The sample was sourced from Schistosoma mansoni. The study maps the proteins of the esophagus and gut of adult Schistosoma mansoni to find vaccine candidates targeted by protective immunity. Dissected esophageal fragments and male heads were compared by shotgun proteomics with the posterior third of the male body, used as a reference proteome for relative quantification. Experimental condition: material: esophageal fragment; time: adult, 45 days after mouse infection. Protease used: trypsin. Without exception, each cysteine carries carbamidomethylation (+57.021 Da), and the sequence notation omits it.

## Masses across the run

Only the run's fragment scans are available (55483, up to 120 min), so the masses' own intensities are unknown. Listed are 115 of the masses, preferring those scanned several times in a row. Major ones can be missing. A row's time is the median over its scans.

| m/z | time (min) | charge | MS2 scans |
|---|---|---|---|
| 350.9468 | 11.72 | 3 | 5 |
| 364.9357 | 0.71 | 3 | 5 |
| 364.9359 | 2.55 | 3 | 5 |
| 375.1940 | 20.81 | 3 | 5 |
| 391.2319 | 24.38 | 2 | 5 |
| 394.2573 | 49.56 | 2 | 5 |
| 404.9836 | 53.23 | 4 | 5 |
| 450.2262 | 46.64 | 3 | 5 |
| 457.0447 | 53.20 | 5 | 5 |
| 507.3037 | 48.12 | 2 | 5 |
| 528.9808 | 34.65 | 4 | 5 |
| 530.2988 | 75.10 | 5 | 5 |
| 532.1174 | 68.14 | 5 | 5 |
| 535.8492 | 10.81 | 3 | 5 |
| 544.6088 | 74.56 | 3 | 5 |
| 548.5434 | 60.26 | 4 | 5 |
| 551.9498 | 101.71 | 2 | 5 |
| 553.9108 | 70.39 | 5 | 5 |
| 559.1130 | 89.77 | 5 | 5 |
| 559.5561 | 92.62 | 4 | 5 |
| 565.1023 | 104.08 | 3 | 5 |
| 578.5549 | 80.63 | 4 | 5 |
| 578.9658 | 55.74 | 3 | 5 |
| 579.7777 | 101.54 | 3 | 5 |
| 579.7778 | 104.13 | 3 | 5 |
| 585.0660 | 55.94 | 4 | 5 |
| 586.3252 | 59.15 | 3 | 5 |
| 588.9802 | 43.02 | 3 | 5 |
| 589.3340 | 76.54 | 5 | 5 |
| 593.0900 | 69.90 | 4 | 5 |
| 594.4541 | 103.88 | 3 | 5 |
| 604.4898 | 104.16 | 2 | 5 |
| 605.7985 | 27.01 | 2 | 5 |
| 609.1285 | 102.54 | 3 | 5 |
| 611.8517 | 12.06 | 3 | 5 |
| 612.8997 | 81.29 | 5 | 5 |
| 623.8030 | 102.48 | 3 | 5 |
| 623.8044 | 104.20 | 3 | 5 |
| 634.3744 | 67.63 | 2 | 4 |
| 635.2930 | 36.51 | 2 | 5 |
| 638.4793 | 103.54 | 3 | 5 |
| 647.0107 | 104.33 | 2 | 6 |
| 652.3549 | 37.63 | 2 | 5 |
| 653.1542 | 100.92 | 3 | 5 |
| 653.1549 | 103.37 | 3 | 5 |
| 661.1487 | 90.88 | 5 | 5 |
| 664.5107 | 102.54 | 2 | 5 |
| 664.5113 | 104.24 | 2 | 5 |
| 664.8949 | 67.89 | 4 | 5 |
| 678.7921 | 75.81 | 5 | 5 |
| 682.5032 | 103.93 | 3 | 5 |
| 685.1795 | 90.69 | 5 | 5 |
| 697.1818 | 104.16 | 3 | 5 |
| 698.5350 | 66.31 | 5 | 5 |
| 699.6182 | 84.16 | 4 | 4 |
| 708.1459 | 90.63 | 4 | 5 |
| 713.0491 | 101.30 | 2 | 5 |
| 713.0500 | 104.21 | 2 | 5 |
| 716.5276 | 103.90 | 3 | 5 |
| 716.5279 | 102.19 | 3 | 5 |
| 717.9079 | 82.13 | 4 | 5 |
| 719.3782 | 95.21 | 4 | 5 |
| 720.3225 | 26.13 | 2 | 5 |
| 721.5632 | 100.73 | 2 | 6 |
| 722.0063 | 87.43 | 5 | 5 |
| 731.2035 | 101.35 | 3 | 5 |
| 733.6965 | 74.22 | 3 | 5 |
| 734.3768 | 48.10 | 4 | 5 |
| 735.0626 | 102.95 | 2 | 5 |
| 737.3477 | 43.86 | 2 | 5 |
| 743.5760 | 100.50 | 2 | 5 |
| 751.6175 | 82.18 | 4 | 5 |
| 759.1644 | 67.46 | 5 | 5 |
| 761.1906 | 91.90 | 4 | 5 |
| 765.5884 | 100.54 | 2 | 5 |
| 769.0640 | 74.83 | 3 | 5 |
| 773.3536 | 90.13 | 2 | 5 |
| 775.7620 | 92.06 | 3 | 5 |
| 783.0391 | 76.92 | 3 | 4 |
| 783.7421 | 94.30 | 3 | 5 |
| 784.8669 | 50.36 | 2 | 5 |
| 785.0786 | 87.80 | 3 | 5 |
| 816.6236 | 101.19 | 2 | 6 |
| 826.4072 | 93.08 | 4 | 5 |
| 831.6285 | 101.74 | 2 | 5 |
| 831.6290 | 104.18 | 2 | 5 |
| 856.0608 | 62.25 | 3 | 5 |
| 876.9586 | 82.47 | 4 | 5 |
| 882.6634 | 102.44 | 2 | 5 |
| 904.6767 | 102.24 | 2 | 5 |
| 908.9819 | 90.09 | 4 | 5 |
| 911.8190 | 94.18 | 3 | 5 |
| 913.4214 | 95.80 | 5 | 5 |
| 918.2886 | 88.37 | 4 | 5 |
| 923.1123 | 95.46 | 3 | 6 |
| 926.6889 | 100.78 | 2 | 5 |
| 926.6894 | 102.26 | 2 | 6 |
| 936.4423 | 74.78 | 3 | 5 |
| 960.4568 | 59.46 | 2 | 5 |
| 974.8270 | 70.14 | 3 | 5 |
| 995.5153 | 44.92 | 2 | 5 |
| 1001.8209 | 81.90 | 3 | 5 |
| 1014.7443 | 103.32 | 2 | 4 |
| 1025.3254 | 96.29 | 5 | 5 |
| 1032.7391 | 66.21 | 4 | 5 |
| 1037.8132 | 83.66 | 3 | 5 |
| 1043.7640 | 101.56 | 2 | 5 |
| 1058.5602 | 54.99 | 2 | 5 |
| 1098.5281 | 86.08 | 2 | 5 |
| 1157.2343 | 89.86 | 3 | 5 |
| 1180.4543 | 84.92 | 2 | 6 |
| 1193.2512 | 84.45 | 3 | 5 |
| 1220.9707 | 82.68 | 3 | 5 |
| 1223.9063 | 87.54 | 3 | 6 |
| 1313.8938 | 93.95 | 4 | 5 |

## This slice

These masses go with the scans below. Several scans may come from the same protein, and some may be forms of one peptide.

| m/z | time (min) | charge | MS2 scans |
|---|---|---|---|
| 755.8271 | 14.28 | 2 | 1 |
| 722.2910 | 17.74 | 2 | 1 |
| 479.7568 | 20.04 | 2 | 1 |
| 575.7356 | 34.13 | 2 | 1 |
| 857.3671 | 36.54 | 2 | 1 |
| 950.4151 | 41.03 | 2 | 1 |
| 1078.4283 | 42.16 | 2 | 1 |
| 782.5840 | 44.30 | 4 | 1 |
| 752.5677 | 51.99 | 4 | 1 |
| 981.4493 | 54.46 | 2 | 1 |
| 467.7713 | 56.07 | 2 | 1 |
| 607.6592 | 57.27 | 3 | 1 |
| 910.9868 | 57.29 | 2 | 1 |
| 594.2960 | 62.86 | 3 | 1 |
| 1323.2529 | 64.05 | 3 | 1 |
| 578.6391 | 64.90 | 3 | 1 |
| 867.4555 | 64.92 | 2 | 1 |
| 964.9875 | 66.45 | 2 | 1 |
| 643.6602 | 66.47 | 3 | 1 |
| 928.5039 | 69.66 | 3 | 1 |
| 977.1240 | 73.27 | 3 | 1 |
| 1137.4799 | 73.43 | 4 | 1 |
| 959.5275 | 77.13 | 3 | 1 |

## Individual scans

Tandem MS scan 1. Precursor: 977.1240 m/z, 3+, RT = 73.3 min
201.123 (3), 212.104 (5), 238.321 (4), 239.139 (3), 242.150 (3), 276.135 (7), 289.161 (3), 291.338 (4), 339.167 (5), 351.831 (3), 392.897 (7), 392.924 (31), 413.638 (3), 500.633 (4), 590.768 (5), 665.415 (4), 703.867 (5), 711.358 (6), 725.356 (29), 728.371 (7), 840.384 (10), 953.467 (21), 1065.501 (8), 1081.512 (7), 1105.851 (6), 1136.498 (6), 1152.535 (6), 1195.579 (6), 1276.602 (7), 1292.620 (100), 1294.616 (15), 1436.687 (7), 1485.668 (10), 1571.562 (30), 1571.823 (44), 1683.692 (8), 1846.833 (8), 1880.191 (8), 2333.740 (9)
Interpreted peaks:
y2 +NR	289.161
y6	725.356
y7 +D	840.384
y8 +L	953.467
y9 +Q	1081.512
y10 +N	1195.579
y11 +P	1292.620
b2 +FQ	276.135
b6-H2O	728.371
LS internal	201.123
PN internal	212.104
QL internal	242.150
Ranking:
* FQQLQTLSGDWMAMPNQLDSSVYNR, probability 90%
Protein: Laminin subunit alpha-1 (A0A5K4FDV5)

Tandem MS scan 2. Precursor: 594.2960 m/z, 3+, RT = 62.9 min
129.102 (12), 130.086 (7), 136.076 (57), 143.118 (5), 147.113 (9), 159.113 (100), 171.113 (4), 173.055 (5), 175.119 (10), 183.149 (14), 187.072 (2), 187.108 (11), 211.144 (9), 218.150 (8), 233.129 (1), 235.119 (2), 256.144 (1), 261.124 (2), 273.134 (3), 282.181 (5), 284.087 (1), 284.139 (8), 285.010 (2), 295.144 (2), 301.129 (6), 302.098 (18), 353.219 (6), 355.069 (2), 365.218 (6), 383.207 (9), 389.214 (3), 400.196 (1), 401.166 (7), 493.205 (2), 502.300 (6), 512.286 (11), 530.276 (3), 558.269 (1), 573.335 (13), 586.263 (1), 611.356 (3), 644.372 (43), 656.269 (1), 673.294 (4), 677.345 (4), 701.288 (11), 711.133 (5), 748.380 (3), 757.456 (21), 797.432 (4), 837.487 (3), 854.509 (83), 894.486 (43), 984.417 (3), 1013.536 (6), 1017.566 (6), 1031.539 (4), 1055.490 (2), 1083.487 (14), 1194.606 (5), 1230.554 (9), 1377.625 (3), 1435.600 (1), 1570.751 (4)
Interpreted peaks:
y1 +K	147.113
y2 +A	218.150
y3 +F	365.218
y4 +F	512.286
y5 +V	611.356
y6 +W	797.432
y7 +P	894.486
y8 +H	1031.539
y9 +Y	1194.606
b2 +SV	187.108
y1-H2O	129.102
y1-NH3	130.086
a2	159.113
DG internal	173.055
GE internal	187.072
HP internal	235.119
PW-CO internal	256.144
YH-CO internal	273.134
DGE-H2O internal	284.087
PW internal	284.139
FF internal	295.144
YH internal	301.129
DGE internal	302.098
PWV internal	383.207
VYH internal	400.196
VDGE internal	401.166
PWVF internal	530.276
PWVFF internal	677.345
PWVFFA internal	748.380
imm Y	136.076
Ranking:
* SVDGEVYHPWVFFAK, probability 99%
Protein: Laminin subunit alpha-1 (A0A5K4FDV5)
Probable co-eluting peptide: GLYPLAAIVDR (2+), giving b2 171.113, y1 175.119, y3 389.214, y4 502.300, y5 573.335, y6 644.372, y7 757.456, y8 854.509, y9 1017.566

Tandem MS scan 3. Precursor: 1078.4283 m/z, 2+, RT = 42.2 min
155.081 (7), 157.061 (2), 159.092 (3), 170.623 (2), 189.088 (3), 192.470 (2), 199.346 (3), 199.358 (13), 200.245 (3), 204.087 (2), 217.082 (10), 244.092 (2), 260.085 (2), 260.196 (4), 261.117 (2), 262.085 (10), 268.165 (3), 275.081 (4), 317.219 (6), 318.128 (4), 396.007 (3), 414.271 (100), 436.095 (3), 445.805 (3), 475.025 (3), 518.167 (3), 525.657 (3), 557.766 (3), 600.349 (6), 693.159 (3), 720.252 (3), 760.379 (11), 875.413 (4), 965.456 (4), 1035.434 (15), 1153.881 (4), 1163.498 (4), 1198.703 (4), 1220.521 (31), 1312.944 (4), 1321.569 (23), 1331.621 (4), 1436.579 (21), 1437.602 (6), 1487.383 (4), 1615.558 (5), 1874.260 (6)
Interpreted peaks:
y2 +IK	260.196
y3 +G	317.219
y4 +P	414.271
y5 +W	600.349
y6 +C	760.379
y7 +D	875.413
y8 +C	1035.434
y9 +Q	1163.498
y10 +G	1220.521
y11 +T	1321.569
y12 +D	1436.579
b2 +SE	217.082
b3 +T	318.128
b6 +CNQ	720.252
a2	189.088
PG internal	155.081
QD internal	244.092
TC internal	262.085
PGI internal	268.165
CN internal	275.081
CDC internal	436.095
CNQD internal	518.167
imm W	159.092
Ranking:
* SETCNQDTGQCDCWPGIK, probability 99%
Protein: Laminin subunit alpha-1 (A0A5K4FDV5)

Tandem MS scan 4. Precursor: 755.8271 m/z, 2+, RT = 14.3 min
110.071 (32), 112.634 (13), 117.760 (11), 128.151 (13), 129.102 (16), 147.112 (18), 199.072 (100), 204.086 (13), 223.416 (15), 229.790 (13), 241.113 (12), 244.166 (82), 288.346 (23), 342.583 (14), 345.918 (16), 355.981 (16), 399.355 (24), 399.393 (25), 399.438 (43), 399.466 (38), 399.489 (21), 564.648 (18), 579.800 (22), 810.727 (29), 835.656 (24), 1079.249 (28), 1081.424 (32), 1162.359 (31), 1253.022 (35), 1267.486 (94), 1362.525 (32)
Interpreted peaks:
y1 +K	147.112
y2 +P	244.166
b10	1267.486
y1-H2O	129.102
imm H	110.071
Ranking:
* GQPCRPCNCHPK, probability 60%
* something unlisted, probability 40%
Protein: Laminin subunit alpha-1 (A0A5K4FDV5), if the peptide is right

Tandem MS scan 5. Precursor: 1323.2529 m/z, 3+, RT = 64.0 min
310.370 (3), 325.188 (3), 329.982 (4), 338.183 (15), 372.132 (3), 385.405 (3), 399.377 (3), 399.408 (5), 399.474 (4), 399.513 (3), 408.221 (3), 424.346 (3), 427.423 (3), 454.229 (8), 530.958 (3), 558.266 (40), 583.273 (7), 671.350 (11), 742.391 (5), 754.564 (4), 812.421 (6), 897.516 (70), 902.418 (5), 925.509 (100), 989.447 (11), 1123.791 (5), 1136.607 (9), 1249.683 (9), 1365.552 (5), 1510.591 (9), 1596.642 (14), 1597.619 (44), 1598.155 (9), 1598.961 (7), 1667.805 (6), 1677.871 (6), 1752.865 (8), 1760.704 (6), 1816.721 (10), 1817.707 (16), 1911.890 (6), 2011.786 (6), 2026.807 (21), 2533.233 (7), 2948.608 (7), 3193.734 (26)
Interpreted peaks:
y2 +YR	338.183
y4 +GY	558.266
y5 +I	671.350
y6 +A	742.391
y7 +C	902.418
y8 +S	989.447
y11 +SCE	1365.552
y14 +SGS	1596.642
y16 +GY	1816.721
b8	812.421
b9 +I	925.509
b11 +PN	1136.607
b12 +I	1249.683
b15 +EEC	1667.805
y28-H2O++	1598.155
a9	897.516
IPN internal	325.188
CPN internal	372.132
PNIE internal	454.229
PNIEE internal	583.273
Ranking:
* AIRDEIGGIPNIEECICPNGYSGSSCESCAIGYYR, probability 90%
Protein: Laminin subunit alpha-1 (A0A5K4FDV5)

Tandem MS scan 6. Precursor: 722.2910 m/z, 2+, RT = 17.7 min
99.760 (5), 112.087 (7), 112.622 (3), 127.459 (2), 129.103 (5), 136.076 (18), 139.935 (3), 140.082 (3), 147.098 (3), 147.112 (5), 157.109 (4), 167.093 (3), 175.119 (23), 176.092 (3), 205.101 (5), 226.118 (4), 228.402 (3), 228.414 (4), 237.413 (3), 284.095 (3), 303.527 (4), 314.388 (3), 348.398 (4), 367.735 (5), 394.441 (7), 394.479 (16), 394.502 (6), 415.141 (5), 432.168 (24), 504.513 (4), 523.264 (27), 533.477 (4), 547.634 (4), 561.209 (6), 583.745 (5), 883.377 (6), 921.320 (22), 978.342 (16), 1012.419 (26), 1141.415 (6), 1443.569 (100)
Interpreted peaks:
y1 +R	175.119
y4 +GYQ	523.264
y7 +CAE	883.377
y8 +E	1012.419
b3 +RCD	432.168
b4 +E	561.209
b7 +CAE	921.320
b8 +G	978.342
b9 +Y	1141.415
y1-H2O	157.109
b3-NH3	415.141
prec	1443.569
imm R-NH3	112.087
imm Y	136.076
Ranking:
* RCDECAEGYQR, probability 99%
Protein: Laminin subunit alpha-1 (A0A5K4FDV5)

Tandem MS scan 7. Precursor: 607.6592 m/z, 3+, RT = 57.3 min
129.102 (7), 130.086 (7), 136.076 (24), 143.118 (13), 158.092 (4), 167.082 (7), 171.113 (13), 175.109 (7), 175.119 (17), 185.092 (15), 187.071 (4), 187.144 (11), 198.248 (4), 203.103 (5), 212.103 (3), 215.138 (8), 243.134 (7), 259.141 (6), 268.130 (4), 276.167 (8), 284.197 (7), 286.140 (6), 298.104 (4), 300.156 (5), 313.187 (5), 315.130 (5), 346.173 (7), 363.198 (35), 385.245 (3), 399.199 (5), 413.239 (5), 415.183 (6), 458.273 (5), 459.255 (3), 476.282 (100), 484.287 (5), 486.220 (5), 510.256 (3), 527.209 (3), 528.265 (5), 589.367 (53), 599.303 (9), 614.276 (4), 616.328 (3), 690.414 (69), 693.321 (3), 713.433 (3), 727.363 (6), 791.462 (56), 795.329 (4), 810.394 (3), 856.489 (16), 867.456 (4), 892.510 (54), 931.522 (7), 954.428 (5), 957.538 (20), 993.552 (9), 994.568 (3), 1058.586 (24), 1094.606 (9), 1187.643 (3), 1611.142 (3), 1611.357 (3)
Interpreted peaks:
y1 +R	175.119
y2 +T	276.167
y3 +S	363.198
y4 +L	476.282
y5 +I	589.367
y6 +T	690.414
y7 +T	791.462
y8 +T	892.510
y9 +T	993.552
y10 +T	1094.606
b2 +LG	171.113
b3 +I	284.197
b4 +E	413.239
b5 +D	528.265
b6 +A	599.303
b7 +Q	727.363
y1-NH3	158.092
y2-NH3	259.141
y3-NH3	346.173
y4-H2O	458.273
y4-NH3	459.255
b5-H2O	510.256
b8-H2O	810.394
a2	143.118
a4	385.245
TT-CO internal	175.109
TT-H2O internal	185.092
DA internal	187.071
TI-CO internal	187.144
TT internal	203.103
TI internal	215.138
IE internal	243.134
GIE internal	300.156
DAQ internal	315.130
GIED internal	415.183
Ranking:
* LGIEDAQTTTTTILSTR, probability 99%
Protein: Laminin subunit alpha-1 (A0A5K4FDV5)

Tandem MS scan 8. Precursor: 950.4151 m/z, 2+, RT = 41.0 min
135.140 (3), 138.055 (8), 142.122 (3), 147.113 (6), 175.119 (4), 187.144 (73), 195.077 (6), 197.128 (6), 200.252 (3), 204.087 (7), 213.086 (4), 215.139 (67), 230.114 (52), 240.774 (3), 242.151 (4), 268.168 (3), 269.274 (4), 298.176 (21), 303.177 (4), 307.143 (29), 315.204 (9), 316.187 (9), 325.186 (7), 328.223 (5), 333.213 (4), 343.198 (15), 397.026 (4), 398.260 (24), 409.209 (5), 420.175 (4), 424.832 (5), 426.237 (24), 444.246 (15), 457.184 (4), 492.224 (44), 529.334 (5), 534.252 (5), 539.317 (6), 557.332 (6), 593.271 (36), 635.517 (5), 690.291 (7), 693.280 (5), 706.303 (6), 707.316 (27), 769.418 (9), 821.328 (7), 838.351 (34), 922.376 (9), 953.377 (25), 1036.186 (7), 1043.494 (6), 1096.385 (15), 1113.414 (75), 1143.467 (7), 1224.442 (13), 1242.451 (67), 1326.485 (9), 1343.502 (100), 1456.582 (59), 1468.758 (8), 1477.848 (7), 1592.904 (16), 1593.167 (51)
Interpreted peaks:
y1 +K	147.113
y2 +C	307.143
y4 +GQ	492.224
y5 +T	593.271
y6 +N	707.316
y7 +M	838.351
y8 +D	953.377
y9 +C	1113.414
y10 +E	1242.451
y11 +T	1343.502
y12 +L	1456.582
b2 +TL	215.139
b3 +T	316.187
b4 +Q	444.246
b5 +L	557.332
y6-NH3	690.291
y7-NH3	821.328
y9-NH3	1096.385
y10-H2O	1224.442
y11-NH3	1326.485
b2-H2O	197.128
b3-H2O	298.176
b4-H2O	426.237
b5-H2O	539.317
b7-H2O	769.418
a2	187.144
a5	529.334
TQ internal	230.114
QL internal	242.151
LTQ-H2O internal	325.186
LTQ internal	343.198
Ranking:
* TLTQLTECDMNTGQCK, probability 99%
Protein: Laminin subunit alpha-1 (A0A5K4FDV5)

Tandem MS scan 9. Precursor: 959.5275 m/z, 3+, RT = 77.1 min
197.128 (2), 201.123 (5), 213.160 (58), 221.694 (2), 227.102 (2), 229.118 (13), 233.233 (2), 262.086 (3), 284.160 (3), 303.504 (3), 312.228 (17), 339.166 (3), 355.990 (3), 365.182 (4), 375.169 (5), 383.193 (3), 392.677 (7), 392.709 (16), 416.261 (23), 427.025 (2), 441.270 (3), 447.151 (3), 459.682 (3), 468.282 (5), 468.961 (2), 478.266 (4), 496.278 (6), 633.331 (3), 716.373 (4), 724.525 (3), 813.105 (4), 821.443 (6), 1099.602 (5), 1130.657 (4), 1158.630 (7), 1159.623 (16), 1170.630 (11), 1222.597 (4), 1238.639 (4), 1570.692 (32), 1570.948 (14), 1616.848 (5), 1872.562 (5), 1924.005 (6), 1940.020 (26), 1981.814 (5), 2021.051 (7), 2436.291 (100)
Interpreted peaks:
y3 +QLR	416.261
y6 +QGD	716.373
y21	2436.291
b2 +VI	213.160
b3 +V	312.228
b4 +E	441.270
y16-NH3	1924.005
SI internal	201.123
EP internal	227.102
VE internal	229.118
PPTS internal	383.193
PPTSI internal	496.278
Ranking:
* VIVEPPTSIPLDRFPISWLQGDQLR, probability 60%
* something unlisted, probability 40%
Protein: Laminin subunit alpha-1 (A0A5K4FDV5), if the peptide is right

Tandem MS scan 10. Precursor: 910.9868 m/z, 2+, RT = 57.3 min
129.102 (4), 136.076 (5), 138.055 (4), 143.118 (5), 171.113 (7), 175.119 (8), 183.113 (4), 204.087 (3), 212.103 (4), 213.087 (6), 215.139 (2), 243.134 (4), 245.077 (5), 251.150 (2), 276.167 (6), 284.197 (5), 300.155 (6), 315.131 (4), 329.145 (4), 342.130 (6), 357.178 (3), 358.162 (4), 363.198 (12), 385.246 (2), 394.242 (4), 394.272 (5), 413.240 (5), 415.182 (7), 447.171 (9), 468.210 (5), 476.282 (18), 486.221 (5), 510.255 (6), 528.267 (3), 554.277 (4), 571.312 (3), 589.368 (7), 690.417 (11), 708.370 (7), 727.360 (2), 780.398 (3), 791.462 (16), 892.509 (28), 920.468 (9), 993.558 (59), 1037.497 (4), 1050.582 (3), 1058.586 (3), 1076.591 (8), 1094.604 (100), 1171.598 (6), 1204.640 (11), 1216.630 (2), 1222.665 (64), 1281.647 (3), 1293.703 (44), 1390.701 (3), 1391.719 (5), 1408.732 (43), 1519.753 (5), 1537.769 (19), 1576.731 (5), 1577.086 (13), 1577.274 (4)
Same neutral mass as scan 7, at another charge and at about the same time. Shared peaks include scan 7's y3, y4, y5, y6, y7, y8, y9 and y10.
Interpreted peaks:
y1 +R	175.119
y2 +T	276.167
y3 +S	363.198
y4 +L	476.282
y5 +I	589.368
y6 +T	690.417
y7 +T	791.462
y8 +T	892.509
y9 +T	993.558
y10 +T	1094.604
y11 +Q	1222.665
y12 +A	1293.703
y13 +D	1408.732
y14 +E	1537.769
b2 +LG	171.113
b3 +I	284.197
b4 +E	413.240
b5 +D	528.267
b7 +AQ	727.360
y10-H2O	1076.591
y14-H2O	1519.753
b5-H2O	510.255
a2	143.118
a4	385.246
TI internal	215.139
IE internal	243.134
ED internal	245.077
GIE internal	300.155
DAQ internal	315.131
IED internal	358.162
GIED internal	415.182
Ranking:
* LGIEDAQTTTTTILSTR, probability 99%
Protein: Laminin subunit alpha-1 (A0A5K4FDV5)

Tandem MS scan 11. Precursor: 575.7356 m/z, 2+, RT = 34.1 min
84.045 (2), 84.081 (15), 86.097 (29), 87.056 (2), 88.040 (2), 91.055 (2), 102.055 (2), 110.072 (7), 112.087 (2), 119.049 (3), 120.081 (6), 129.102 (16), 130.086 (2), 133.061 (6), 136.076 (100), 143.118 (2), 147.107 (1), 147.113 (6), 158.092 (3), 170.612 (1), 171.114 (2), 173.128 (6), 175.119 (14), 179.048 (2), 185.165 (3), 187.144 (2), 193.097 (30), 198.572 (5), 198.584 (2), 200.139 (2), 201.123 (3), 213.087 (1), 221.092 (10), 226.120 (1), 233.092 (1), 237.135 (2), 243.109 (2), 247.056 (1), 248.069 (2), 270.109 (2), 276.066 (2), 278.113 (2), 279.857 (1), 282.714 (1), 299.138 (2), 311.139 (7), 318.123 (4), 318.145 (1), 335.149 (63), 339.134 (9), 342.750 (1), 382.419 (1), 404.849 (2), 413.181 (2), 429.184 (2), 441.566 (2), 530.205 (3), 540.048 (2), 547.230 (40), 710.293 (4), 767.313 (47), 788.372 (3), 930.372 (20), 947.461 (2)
Interpreted peaks:
y1 +R	175.119
y2 +C	335.149
y4 +PD	547.230
y5 +Y	710.293
y6 +G	767.313
y7 +Y	930.372
b2 +GY	221.092
y1-NH3	158.092
y2-NH3	318.123
y4-NH3	530.205
a2	193.097
PD internal	213.087
DC-CO internal	248.069
DC internal	276.066
GYP internal	318.145
imm D	88.040
imm R-NH3	112.087
imm Y	136.076
Ranking:
* GYYGYPDCR, probability 99%
Protein: Laminin subunit alpha-1 (A0A5K4FDV5)

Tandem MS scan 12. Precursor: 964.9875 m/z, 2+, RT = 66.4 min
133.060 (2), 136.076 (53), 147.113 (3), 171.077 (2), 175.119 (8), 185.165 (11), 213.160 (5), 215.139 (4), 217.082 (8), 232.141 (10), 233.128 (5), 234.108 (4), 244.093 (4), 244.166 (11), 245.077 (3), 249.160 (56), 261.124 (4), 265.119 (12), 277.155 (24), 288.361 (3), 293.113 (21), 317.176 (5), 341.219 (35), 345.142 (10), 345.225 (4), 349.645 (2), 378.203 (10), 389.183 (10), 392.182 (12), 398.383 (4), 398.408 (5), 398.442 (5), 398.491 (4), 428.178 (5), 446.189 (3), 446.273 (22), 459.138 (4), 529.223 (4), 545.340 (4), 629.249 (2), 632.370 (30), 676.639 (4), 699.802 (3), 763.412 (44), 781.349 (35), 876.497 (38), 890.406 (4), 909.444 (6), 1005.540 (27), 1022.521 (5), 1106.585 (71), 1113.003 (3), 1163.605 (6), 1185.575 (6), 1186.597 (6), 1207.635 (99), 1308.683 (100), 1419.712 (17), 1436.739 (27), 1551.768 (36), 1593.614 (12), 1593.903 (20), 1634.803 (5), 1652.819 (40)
Interpreted peaks:
y1 +R	175.119
y2 +G	232.141
y3 +L	345.225
y4 +T	446.273
y5 +V	545.340
y6 +S	632.370
y7 +M	763.412
y8 +L	876.497
y9 +E	1005.540
y10 +T	1106.585
y11 +T	1207.635
y12 +T	1308.683
y13 +Q	1436.739
y14 +D	1551.768
y15 +T	1652.819
b2 +YI	277.155
b3 +T	378.203
y13-NH3	1419.712
y15-H2O	1634.803
a2	249.160
IT internal	215.139
TD internal	217.082
DQ internal	244.093
TDQ internal	345.142
TDQT internal	446.189
imm Y	136.076
Ranking:
* YITDQTTTELMSVTLGR, probability 99%
Protein: Laminin subunit alpha-1 (A0A5K4FDV5)

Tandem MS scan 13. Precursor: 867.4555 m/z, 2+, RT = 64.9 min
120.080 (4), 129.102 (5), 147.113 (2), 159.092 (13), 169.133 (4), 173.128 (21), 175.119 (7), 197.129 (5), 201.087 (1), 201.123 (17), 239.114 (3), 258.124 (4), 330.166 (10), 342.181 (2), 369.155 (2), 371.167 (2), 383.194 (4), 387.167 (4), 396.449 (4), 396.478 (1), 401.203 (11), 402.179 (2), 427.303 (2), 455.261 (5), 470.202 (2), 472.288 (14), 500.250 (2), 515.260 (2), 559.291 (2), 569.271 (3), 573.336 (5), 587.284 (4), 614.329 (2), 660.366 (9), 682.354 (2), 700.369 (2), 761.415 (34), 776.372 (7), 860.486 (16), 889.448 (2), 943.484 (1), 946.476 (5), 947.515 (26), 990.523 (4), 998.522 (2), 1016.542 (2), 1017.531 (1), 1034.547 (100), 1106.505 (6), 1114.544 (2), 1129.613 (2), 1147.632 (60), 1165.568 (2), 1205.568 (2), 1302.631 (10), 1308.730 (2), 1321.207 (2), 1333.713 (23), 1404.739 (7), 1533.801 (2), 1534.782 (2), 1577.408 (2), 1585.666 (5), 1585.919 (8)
Interpreted peaks:
y1 +R	175.119
y4 +PVT	472.288
y5 +T	573.336
y6 +S	660.366
y7 +T	761.415
y8 +V	860.486
y9 +S	947.515
y10 +S	1034.547
y11 +L	1147.632
y12 +W	1333.713
y13 +A	1404.739
y14 +E	1533.801
b2 +TV	201.123
b3 +E	330.166
b4 +A	401.203
b5 +W	587.284
b6 +L	700.369
y4-NH3	455.261
y10-H2O	1016.542
y11-H2O	1129.613
b4-H2O	383.194
b5-H2O	569.271
b6-H2O	682.354
a2	173.128
a5	559.291
PV-CO internal	169.133
PV internal	197.129
EA internal	201.087
AW internal	258.124
EAW-H2O internal	369.155
EAW internal	387.167
EAWL internal	500.250
imm W	159.092
Ranking:
* TVEAWLSSVTSTPVTR, probability 99%
Protein: Laminin subunit alpha-1 (A0A5K4FDV5)

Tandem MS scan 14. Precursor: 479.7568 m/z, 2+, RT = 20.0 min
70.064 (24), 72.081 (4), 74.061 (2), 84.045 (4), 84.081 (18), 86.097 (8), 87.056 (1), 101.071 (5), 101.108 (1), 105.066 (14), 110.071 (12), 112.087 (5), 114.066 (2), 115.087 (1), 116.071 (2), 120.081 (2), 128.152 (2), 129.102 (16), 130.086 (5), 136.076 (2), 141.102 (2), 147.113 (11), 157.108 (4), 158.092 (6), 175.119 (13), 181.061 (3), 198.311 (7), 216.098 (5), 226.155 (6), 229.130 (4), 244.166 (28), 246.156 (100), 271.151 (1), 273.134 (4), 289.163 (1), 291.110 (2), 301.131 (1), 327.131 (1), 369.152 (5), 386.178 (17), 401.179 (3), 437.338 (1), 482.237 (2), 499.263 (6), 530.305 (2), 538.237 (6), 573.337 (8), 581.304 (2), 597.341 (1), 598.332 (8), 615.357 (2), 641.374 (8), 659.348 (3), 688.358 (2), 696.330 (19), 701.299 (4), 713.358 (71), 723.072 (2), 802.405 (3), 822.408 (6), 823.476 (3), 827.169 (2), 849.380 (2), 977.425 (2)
Interpreted peaks:
y1 +R	175.119
y2 +A	246.156
y5 +IVD	573.337
y6 +D	688.358
y7 +N	802.405
b2 +RN	271.151
b3 +D	386.178
b4 +I	499.263
b5 +V	598.332
b6 +D	713.358
y1-H2O	157.108
y1-NH3	158.092
y2-NH3	229.130
b3-NH3	369.152
b4-NH3	482.237
b5-NH3	581.304
b6-NH3	696.330
imm V	72.081
imm L/I	86.097
imm N	87.056
imm R-NH3	112.087
Ranking:
* RNDIVDAR, probability 99%
Protein: Laminin subunit alpha-1 (A0A5K4FDV5)

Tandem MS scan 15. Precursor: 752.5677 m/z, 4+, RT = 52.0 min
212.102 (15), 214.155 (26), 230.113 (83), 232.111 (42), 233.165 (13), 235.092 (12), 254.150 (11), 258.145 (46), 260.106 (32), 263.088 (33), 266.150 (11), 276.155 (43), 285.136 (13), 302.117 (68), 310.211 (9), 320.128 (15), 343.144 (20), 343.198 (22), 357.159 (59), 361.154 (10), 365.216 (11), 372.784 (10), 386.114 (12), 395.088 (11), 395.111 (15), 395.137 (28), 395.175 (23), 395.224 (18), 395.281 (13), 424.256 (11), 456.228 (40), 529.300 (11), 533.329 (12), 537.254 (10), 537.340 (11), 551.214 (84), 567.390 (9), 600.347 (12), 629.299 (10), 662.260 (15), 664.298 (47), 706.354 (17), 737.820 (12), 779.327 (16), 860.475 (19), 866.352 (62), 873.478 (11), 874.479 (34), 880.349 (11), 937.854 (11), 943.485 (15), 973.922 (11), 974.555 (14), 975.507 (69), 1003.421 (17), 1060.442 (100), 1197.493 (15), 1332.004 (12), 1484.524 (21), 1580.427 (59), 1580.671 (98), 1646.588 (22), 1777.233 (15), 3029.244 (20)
Interpreted peaks:
y2 +EK	276.155
y4 +CD	551.214
y5 +I	664.298
y6 +D	779.327
y7 +S	866.352
y8 +H	1003.421
y9 +G	1060.442
y10 +H	1197.493
y13 +CEC	1646.588
y14++ +L	880.349
b3 +STM	320.128
y2-H2O	258.145
b3-H2O	302.117
b6-H2O	662.260
LPV internal	310.211
MTQ-H2O internal	343.144
TQL internal	343.198
PVC internal	357.159
MTQ internal	361.154
PVCV internal	456.228
Ranking:
* STMMTQLPVCVLCECHGHSDICDEK, probability 90%
Protein: Laminin subunit alpha-1 (A0A5K4FDV5)

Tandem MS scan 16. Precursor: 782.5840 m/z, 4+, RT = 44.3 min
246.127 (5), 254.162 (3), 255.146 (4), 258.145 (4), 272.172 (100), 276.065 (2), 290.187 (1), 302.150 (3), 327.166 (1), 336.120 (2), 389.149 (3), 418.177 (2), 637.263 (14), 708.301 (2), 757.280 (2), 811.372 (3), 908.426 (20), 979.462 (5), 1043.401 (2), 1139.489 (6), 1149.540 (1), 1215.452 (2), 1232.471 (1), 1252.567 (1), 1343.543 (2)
Interpreted peaks:
y2 +PR	272.172
y7	811.372
y8 +P	908.426
y9 +A	979.462
y10 +C	1139.489
y11 +I	1252.567
b3 +TGV	258.145
b4 +C	418.177
y2-H2O	254.162
y2-NH3	255.146
DC internal	276.065
PGF internal	302.150
YGD internal	336.120
CID internal	389.149
PGFYGD internal	637.263
Ranking:
* TGVCIDCAHNTAGDKCDICAPGFYGDPR, probability 90%
Protein: Laminin subunit alpha-1 (A0A5K4FDV5)

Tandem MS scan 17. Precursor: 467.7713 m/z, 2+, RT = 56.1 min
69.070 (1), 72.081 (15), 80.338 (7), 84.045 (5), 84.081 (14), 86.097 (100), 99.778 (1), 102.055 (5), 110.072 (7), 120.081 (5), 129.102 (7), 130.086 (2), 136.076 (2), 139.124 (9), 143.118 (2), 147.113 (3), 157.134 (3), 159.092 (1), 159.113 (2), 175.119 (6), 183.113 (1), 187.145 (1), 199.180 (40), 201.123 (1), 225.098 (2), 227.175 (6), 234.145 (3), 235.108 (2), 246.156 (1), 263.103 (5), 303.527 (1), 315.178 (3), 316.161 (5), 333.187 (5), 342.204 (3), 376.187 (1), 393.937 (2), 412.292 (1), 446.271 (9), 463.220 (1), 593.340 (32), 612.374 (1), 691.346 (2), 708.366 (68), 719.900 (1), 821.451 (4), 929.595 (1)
Interpreted peaks:
y1 +R	175.119
y2 +A	246.156
y3 +S	333.187
y4 +L	446.271
y5 +F	593.340
y6 +D	708.366
y7 +I	821.451
b2 +LI	227.175
b3 +D	342.204
y3-H2O	315.178
y3-NH3	316.161
y6-NH3	691.346
a2	199.180
LS-H2O internal	183.113
LS internal	201.123
DF-CO internal	235.108
DF internal	263.103
IDF internal	376.187
DFLS internal	463.220
imm L/I	86.097
imm F	120.081
Ranking:
* LIDFLSAR, probability 99%
Protein: Laminin subunit alpha-1 (A0A5K4FDV5)

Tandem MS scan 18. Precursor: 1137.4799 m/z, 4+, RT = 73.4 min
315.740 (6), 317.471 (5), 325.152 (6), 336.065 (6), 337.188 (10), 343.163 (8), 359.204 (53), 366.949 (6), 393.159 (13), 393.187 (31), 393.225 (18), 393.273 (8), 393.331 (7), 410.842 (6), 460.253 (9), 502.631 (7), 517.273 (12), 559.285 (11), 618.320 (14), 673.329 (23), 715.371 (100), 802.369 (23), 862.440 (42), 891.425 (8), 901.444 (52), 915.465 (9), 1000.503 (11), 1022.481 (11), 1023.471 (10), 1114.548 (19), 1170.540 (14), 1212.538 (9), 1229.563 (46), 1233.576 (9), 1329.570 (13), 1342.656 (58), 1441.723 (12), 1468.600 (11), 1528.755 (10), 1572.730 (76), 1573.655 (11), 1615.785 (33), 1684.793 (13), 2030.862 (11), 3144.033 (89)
Interpreted peaks:
y3 +PSR	359.204
y4 +T	460.253
y5 +G	517.273
y6 +T	618.320
y7 +P	715.371
y8 +F	862.440
y9 +C	1022.481
y11 +CF	1329.570
b3 +ENV	343.163
b3-H2O	325.152
Ranking:
* ENVEGDQCDQCKPGTFGLNIDYPLGCYSCFCFPTGTPSR, probability 60%
* something unlisted, probability 40%
Protein: Laminin subunit alpha-1 (A0A5K4FDV5), if the peptide is right
Probable co-eluting peptide: MSGCLSGLSAHQLGGQVISSVLDNVVENSNNPK (3+), giving y5 559.285, y6 673.329, y7 802.369, y9 1000.503, y10 1114.548, y12 1342.656, y13 1441.723, y14 1528.755, y15 1615.785

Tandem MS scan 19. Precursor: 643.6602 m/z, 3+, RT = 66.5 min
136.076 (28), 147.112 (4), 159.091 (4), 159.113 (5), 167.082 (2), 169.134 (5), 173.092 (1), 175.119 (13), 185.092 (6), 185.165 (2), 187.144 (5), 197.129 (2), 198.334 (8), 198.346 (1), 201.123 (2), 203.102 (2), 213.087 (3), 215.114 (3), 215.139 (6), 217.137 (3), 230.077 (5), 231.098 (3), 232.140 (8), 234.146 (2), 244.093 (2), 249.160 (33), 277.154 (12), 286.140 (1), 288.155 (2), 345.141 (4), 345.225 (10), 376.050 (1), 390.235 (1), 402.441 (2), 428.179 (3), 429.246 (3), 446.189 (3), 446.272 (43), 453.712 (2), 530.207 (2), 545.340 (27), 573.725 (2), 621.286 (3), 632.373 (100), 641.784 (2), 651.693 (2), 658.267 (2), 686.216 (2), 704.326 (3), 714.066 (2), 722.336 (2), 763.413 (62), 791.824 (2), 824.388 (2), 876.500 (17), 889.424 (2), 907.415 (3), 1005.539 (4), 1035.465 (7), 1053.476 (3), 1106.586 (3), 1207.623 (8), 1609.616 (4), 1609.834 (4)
Same neutral mass as scan 12, at another charge and at about the same time. Shared peaks include that scan's y3, y4, y5, y6, y7, y8, y9 and y10.
Interpreted peaks:
y1 +R	175.119
y2 +G	232.140
y3 +L	345.225
y4 +T	446.272
y5 +V	545.340
y6 +S	632.373
y7 +M	763.413
y8 +L	876.500
y9 +E	1005.539
y10 +T	1106.586
b2 +YI	277.154
b5 +TDQ	621.286
b6 +T	722.336
b9 +TTE	1053.476
y2-NH3	215.114
y4-NH3	429.246
b6-H2O	704.326
b9-H2O	1035.465
a2	249.160
TT-H2O internal	185.092
IT-CO internal	187.144
IT-H2O internal	197.129
VT internal	201.123
TT internal	203.102
TE-H2O internal	213.087
IT internal	215.139
TE internal	231.098
DQ internal	244.093
SVT internal	288.155
TDQ internal	345.141
TDQT internal	446.189
imm Y	136.076
Ranking:
* YITDQTTTELMSVTLGR, probability 99%
Protein: Laminin subunit alpha-1 (A0A5K4FDV5)

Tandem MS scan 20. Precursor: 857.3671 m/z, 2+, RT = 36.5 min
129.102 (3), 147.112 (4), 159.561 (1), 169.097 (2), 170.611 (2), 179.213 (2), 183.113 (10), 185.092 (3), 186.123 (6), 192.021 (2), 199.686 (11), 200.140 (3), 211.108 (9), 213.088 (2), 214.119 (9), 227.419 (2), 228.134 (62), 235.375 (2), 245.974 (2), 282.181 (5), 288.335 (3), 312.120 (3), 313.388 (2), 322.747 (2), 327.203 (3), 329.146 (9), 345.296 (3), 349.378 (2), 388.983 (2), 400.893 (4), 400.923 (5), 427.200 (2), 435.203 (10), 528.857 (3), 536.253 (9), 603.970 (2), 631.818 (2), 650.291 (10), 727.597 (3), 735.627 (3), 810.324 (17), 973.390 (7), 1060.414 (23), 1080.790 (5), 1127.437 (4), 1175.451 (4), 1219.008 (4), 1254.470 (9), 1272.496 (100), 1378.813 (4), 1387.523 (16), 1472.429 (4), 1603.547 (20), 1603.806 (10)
Interpreted peaks:
y1 +K	147.112
y3 +CQ	435.203
y4 +T	536.253
y5 +N	650.291
y6 +C	810.324
y7 +Y	973.390
y8 +S	1060.414
y9 +D	1175.451
y10 +P	1272.496
y11 +D	1387.523
b2 +IN	228.134
b3 +V	327.203
y1-H2O	129.102
y10-H2O	1254.470
b2-NH3	211.108
a2	200.140
DP-CO internal	185.092
NV-CO internal	186.123
DP internal	213.088
NV internal	214.119
NVD internal	329.146
Ranking:
* INVDPDSYCNTCQK, probability 99%
Protein: Laminin subunit alpha-1 (A0A5K4FDV5)

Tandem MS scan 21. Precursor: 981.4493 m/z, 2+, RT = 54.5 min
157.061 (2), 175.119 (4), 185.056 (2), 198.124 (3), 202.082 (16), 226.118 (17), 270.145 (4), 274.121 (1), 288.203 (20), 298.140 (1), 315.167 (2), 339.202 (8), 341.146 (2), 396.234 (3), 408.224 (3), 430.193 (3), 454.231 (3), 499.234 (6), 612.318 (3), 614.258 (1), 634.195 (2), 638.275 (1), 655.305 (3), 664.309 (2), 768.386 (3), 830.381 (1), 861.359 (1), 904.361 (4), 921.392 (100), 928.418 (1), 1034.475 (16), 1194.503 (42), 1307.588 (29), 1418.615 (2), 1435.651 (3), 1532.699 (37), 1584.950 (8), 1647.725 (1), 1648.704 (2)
Interpreted peaks:
y1 +R	175.119
y2 +I	288.203
y5 +TCD	664.309
y7 +PC	921.392
y8 +I	1034.475
y9 +C	1194.503
y10 +L	1307.588
y11 +Q	1435.651
y12 +P	1532.699
y13 +D	1647.725
b2 +SN	202.082
b3 +I	315.167
b4 +D	430.193
b6 +PQ	655.305
b7 +L	768.386
b8 +C	928.418
y7-NH3	904.361
y11-NH3	1418.615
b2-NH3	185.056
b3-NH3	298.140
b6-NH3	638.275
PQ-CO internal	198.124
PQ internal	226.118
LC internal	274.121
PQL internal	339.202
DPQ internal	341.146
IDPQ internal	454.231
PQLC internal	499.234
PQLCI internal	612.318
PCTCD internal	634.195
Ranking:
* SNIDPQLCIPCTCDIR, probability 99%
Protein: Laminin subunit alpha-1 (A0A5K4FDV5)

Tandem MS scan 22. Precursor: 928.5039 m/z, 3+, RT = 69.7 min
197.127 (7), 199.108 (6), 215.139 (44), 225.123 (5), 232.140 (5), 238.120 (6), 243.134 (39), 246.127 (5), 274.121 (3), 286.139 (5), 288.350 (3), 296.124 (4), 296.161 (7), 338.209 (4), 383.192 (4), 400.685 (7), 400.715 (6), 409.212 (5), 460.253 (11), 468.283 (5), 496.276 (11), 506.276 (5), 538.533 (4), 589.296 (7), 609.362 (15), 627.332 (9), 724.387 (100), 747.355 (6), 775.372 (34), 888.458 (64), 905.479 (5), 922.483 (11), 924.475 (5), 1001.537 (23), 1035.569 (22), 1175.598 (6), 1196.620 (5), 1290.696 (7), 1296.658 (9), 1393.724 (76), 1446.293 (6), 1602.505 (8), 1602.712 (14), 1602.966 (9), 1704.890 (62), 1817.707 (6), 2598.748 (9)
Interpreted peaks:
y5	460.253
y6 +E	589.296
y7 +W	775.372
y8 +I	888.458
y9 +I	1001.537
y12 +TGH	1296.658
y13 +P	1393.724
y16 +PTL	1704.890
b2 +EI	243.134
b2-H2O	225.123
b3-H2O	338.209
a2	215.139
PT internal	199.108
PTS internal	286.139
PPT internal	296.161
PPTS internal	383.192
PPTSI internal	496.276
PTGHI internal	506.276
PPTSII internal	609.362
PTSIID internal	627.332
Ranking:
* EILPPTSIIDPTLPTGHIIWEGGAQK, probability 90%
Protein: Laminin subunit alpha-1 (A0A5K4FDV5)

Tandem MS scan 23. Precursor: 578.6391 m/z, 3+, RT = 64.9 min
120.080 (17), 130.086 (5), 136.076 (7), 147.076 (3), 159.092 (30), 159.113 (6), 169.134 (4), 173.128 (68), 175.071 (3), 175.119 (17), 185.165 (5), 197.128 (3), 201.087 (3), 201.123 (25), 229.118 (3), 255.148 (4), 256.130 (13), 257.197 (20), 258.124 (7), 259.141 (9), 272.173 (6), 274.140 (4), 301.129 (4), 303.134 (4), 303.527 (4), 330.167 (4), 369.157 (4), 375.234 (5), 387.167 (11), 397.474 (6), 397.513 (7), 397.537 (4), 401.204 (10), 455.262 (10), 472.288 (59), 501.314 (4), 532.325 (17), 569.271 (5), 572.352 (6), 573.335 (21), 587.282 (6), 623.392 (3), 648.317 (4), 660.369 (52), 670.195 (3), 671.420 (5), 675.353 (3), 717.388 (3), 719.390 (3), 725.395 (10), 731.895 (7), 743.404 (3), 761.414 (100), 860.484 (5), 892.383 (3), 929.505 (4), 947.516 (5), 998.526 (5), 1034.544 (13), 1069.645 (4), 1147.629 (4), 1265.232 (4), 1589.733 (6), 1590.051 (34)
The same neutral mass as scan 13, at another charge and at about the same time. The peaks in common include that scan's y4, y5, y6, y7, y8, y9, y10 and y11.
Interpreted peaks:
y1 +R	175.119
y3 +VT	375.234
y4 +P	472.288
y5 +T	573.335
y6 +S	660.369
y7 +T	761.414
y8 +V	860.484
y9 +S	947.516
y10 +S	1034.544
y11 +L	1147.629
b2 +TV	201.123
b3 +E	330.167
b4 +A	401.204
b5 +W	587.282
y2-NH3	259.141
y4-NH3	455.262
y7-H2O	743.404
y9-H2O	929.505
b5-H2O	569.271
a2	173.128
SS-CO internal	147.076
PV-CO internal	169.134
SS internal	175.071
PV internal	197.128
EA internal	201.087
VE internal	229.118
SSV-H2O internal	256.130
AW internal	258.124
SSV internal	274.140
EAW-H2O internal	369.157
EAW internal	387.167
imm W	159.092
Ranking:
* TVEAWLSSVTSTPVTR, probability 99%
Protein: Laminin subunit alpha-1 (A0A5K4FDV5)

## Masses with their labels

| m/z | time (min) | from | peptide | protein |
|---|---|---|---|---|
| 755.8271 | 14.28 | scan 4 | GQPCRPCNCHPK (uncertain) | Laminin subunit alpha-1 (A0A5K4FDV5), if the peptide is right |
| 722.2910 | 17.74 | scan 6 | RCDECAEGYQR | Laminin subunit alpha-1 (A0A5K4FDV5) |
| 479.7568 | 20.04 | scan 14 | RNDIVDAR | Laminin subunit alpha-1 (A0A5K4FDV5) |
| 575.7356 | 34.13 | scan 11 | GYYGYPDCR | Laminin subunit alpha-1 (A0A5K4FDV5) |
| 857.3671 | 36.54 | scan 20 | INVDPDSYCNTCQK | Laminin subunit alpha-1 (A0A5K4FDV5) |
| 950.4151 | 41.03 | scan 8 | TLTQLTECDMNTGQCK | Laminin subunit alpha-1 (A0A5K4FDV5) |
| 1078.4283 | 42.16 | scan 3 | SETCNQDTGQCDCWPGIK | Laminin subunit alpha-1 (A0A5K4FDV5) |
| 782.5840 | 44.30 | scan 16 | TGVCIDCAHNTAGDKCDICAPGFYGDPR | Laminin subunit alpha-1 (A0A5K4FDV5) |
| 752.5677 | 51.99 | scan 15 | STMMTQLPVCVLCECHGHSDICDEK | Laminin subunit alpha-1 (A0A5K4FDV5) |
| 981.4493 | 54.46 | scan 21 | SNIDPQLCIPCTCDIR | Laminin subunit alpha-1 (A0A5K4FDV5) |
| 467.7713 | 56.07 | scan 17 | LIDFLSAR | Laminin subunit alpha-1 (A0A5K4FDV5) |
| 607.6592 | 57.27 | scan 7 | LGIEDAQTTTTTILSTR | Laminin subunit alpha-1 (A0A5K4FDV5) |
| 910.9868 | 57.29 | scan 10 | LGIEDAQTTTTTILSTR | Laminin subunit alpha-1 (A0A5K4FDV5) |
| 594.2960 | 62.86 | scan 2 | SVDGEVYHPWVFFAK | Laminin subunit alpha-1 (A0A5K4FDV5) |
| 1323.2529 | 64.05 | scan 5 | AIRDEIGGIPNIEECICPNGYSGSSCESCAIGYYR | Laminin subunit alpha-1 (A0A5K4FDV5) |
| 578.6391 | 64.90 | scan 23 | TVEAWLSSVTSTPVTR | Laminin subunit alpha-1 (A0A5K4FDV5) |
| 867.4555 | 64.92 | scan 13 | TVEAWLSSVTSTPVTR | Laminin subunit alpha-1 (A0A5K4FDV5) |
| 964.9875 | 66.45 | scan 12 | YITDQTTTELMSVTLGR | Laminin subunit alpha-1 (A0A5K4FDV5) |
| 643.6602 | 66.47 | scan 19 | YITDQTTTELMSVTLGR | Laminin subunit alpha-1 (A0A5K4FDV5) |
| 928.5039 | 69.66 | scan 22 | EILPPTSIIDPTLPTGHIIWEGGAQK | Laminin subunit alpha-1 (A0A5K4FDV5) |
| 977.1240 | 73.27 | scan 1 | FQQLQTLSGDWMAMPNQLDSSVYNR | Laminin subunit alpha-1 (A0A5K4FDV5) |
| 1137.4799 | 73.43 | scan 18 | ENVEGDQCDQCKPGTFGLNIDYPLGCYSCFCFPTGTPSR (uncertain) | Laminin subunit alpha-1 (A0A5K4FDV5), if the peptide is right |
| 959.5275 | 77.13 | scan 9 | VIVEPPTSIPLDRFPISWLQGDQLR (uncertain) | Laminin subunit alpha-1 (A0A5K4FDV5), if the peptide is right |

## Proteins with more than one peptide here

- Scans 1, 2, 3, 5, 6, 7, 8, 10, 11, 12, 13, 14, 15, 16, 17, 19, 20, 21, 22 and 23: 17 peptides of Laminin subunit alpha-1 (A0A5K4FDV5). These scans cover residues 178-192, 268-275, 281-305, 479-505, 523-536, 622-637, 801-852, 878-930, 1206-1221, 1334-1342, 1512-1528, 1539-1546, 1682-1707 and 1822-1839 of its 3681 residues. Scans 4, 9 and 18 may belong here too.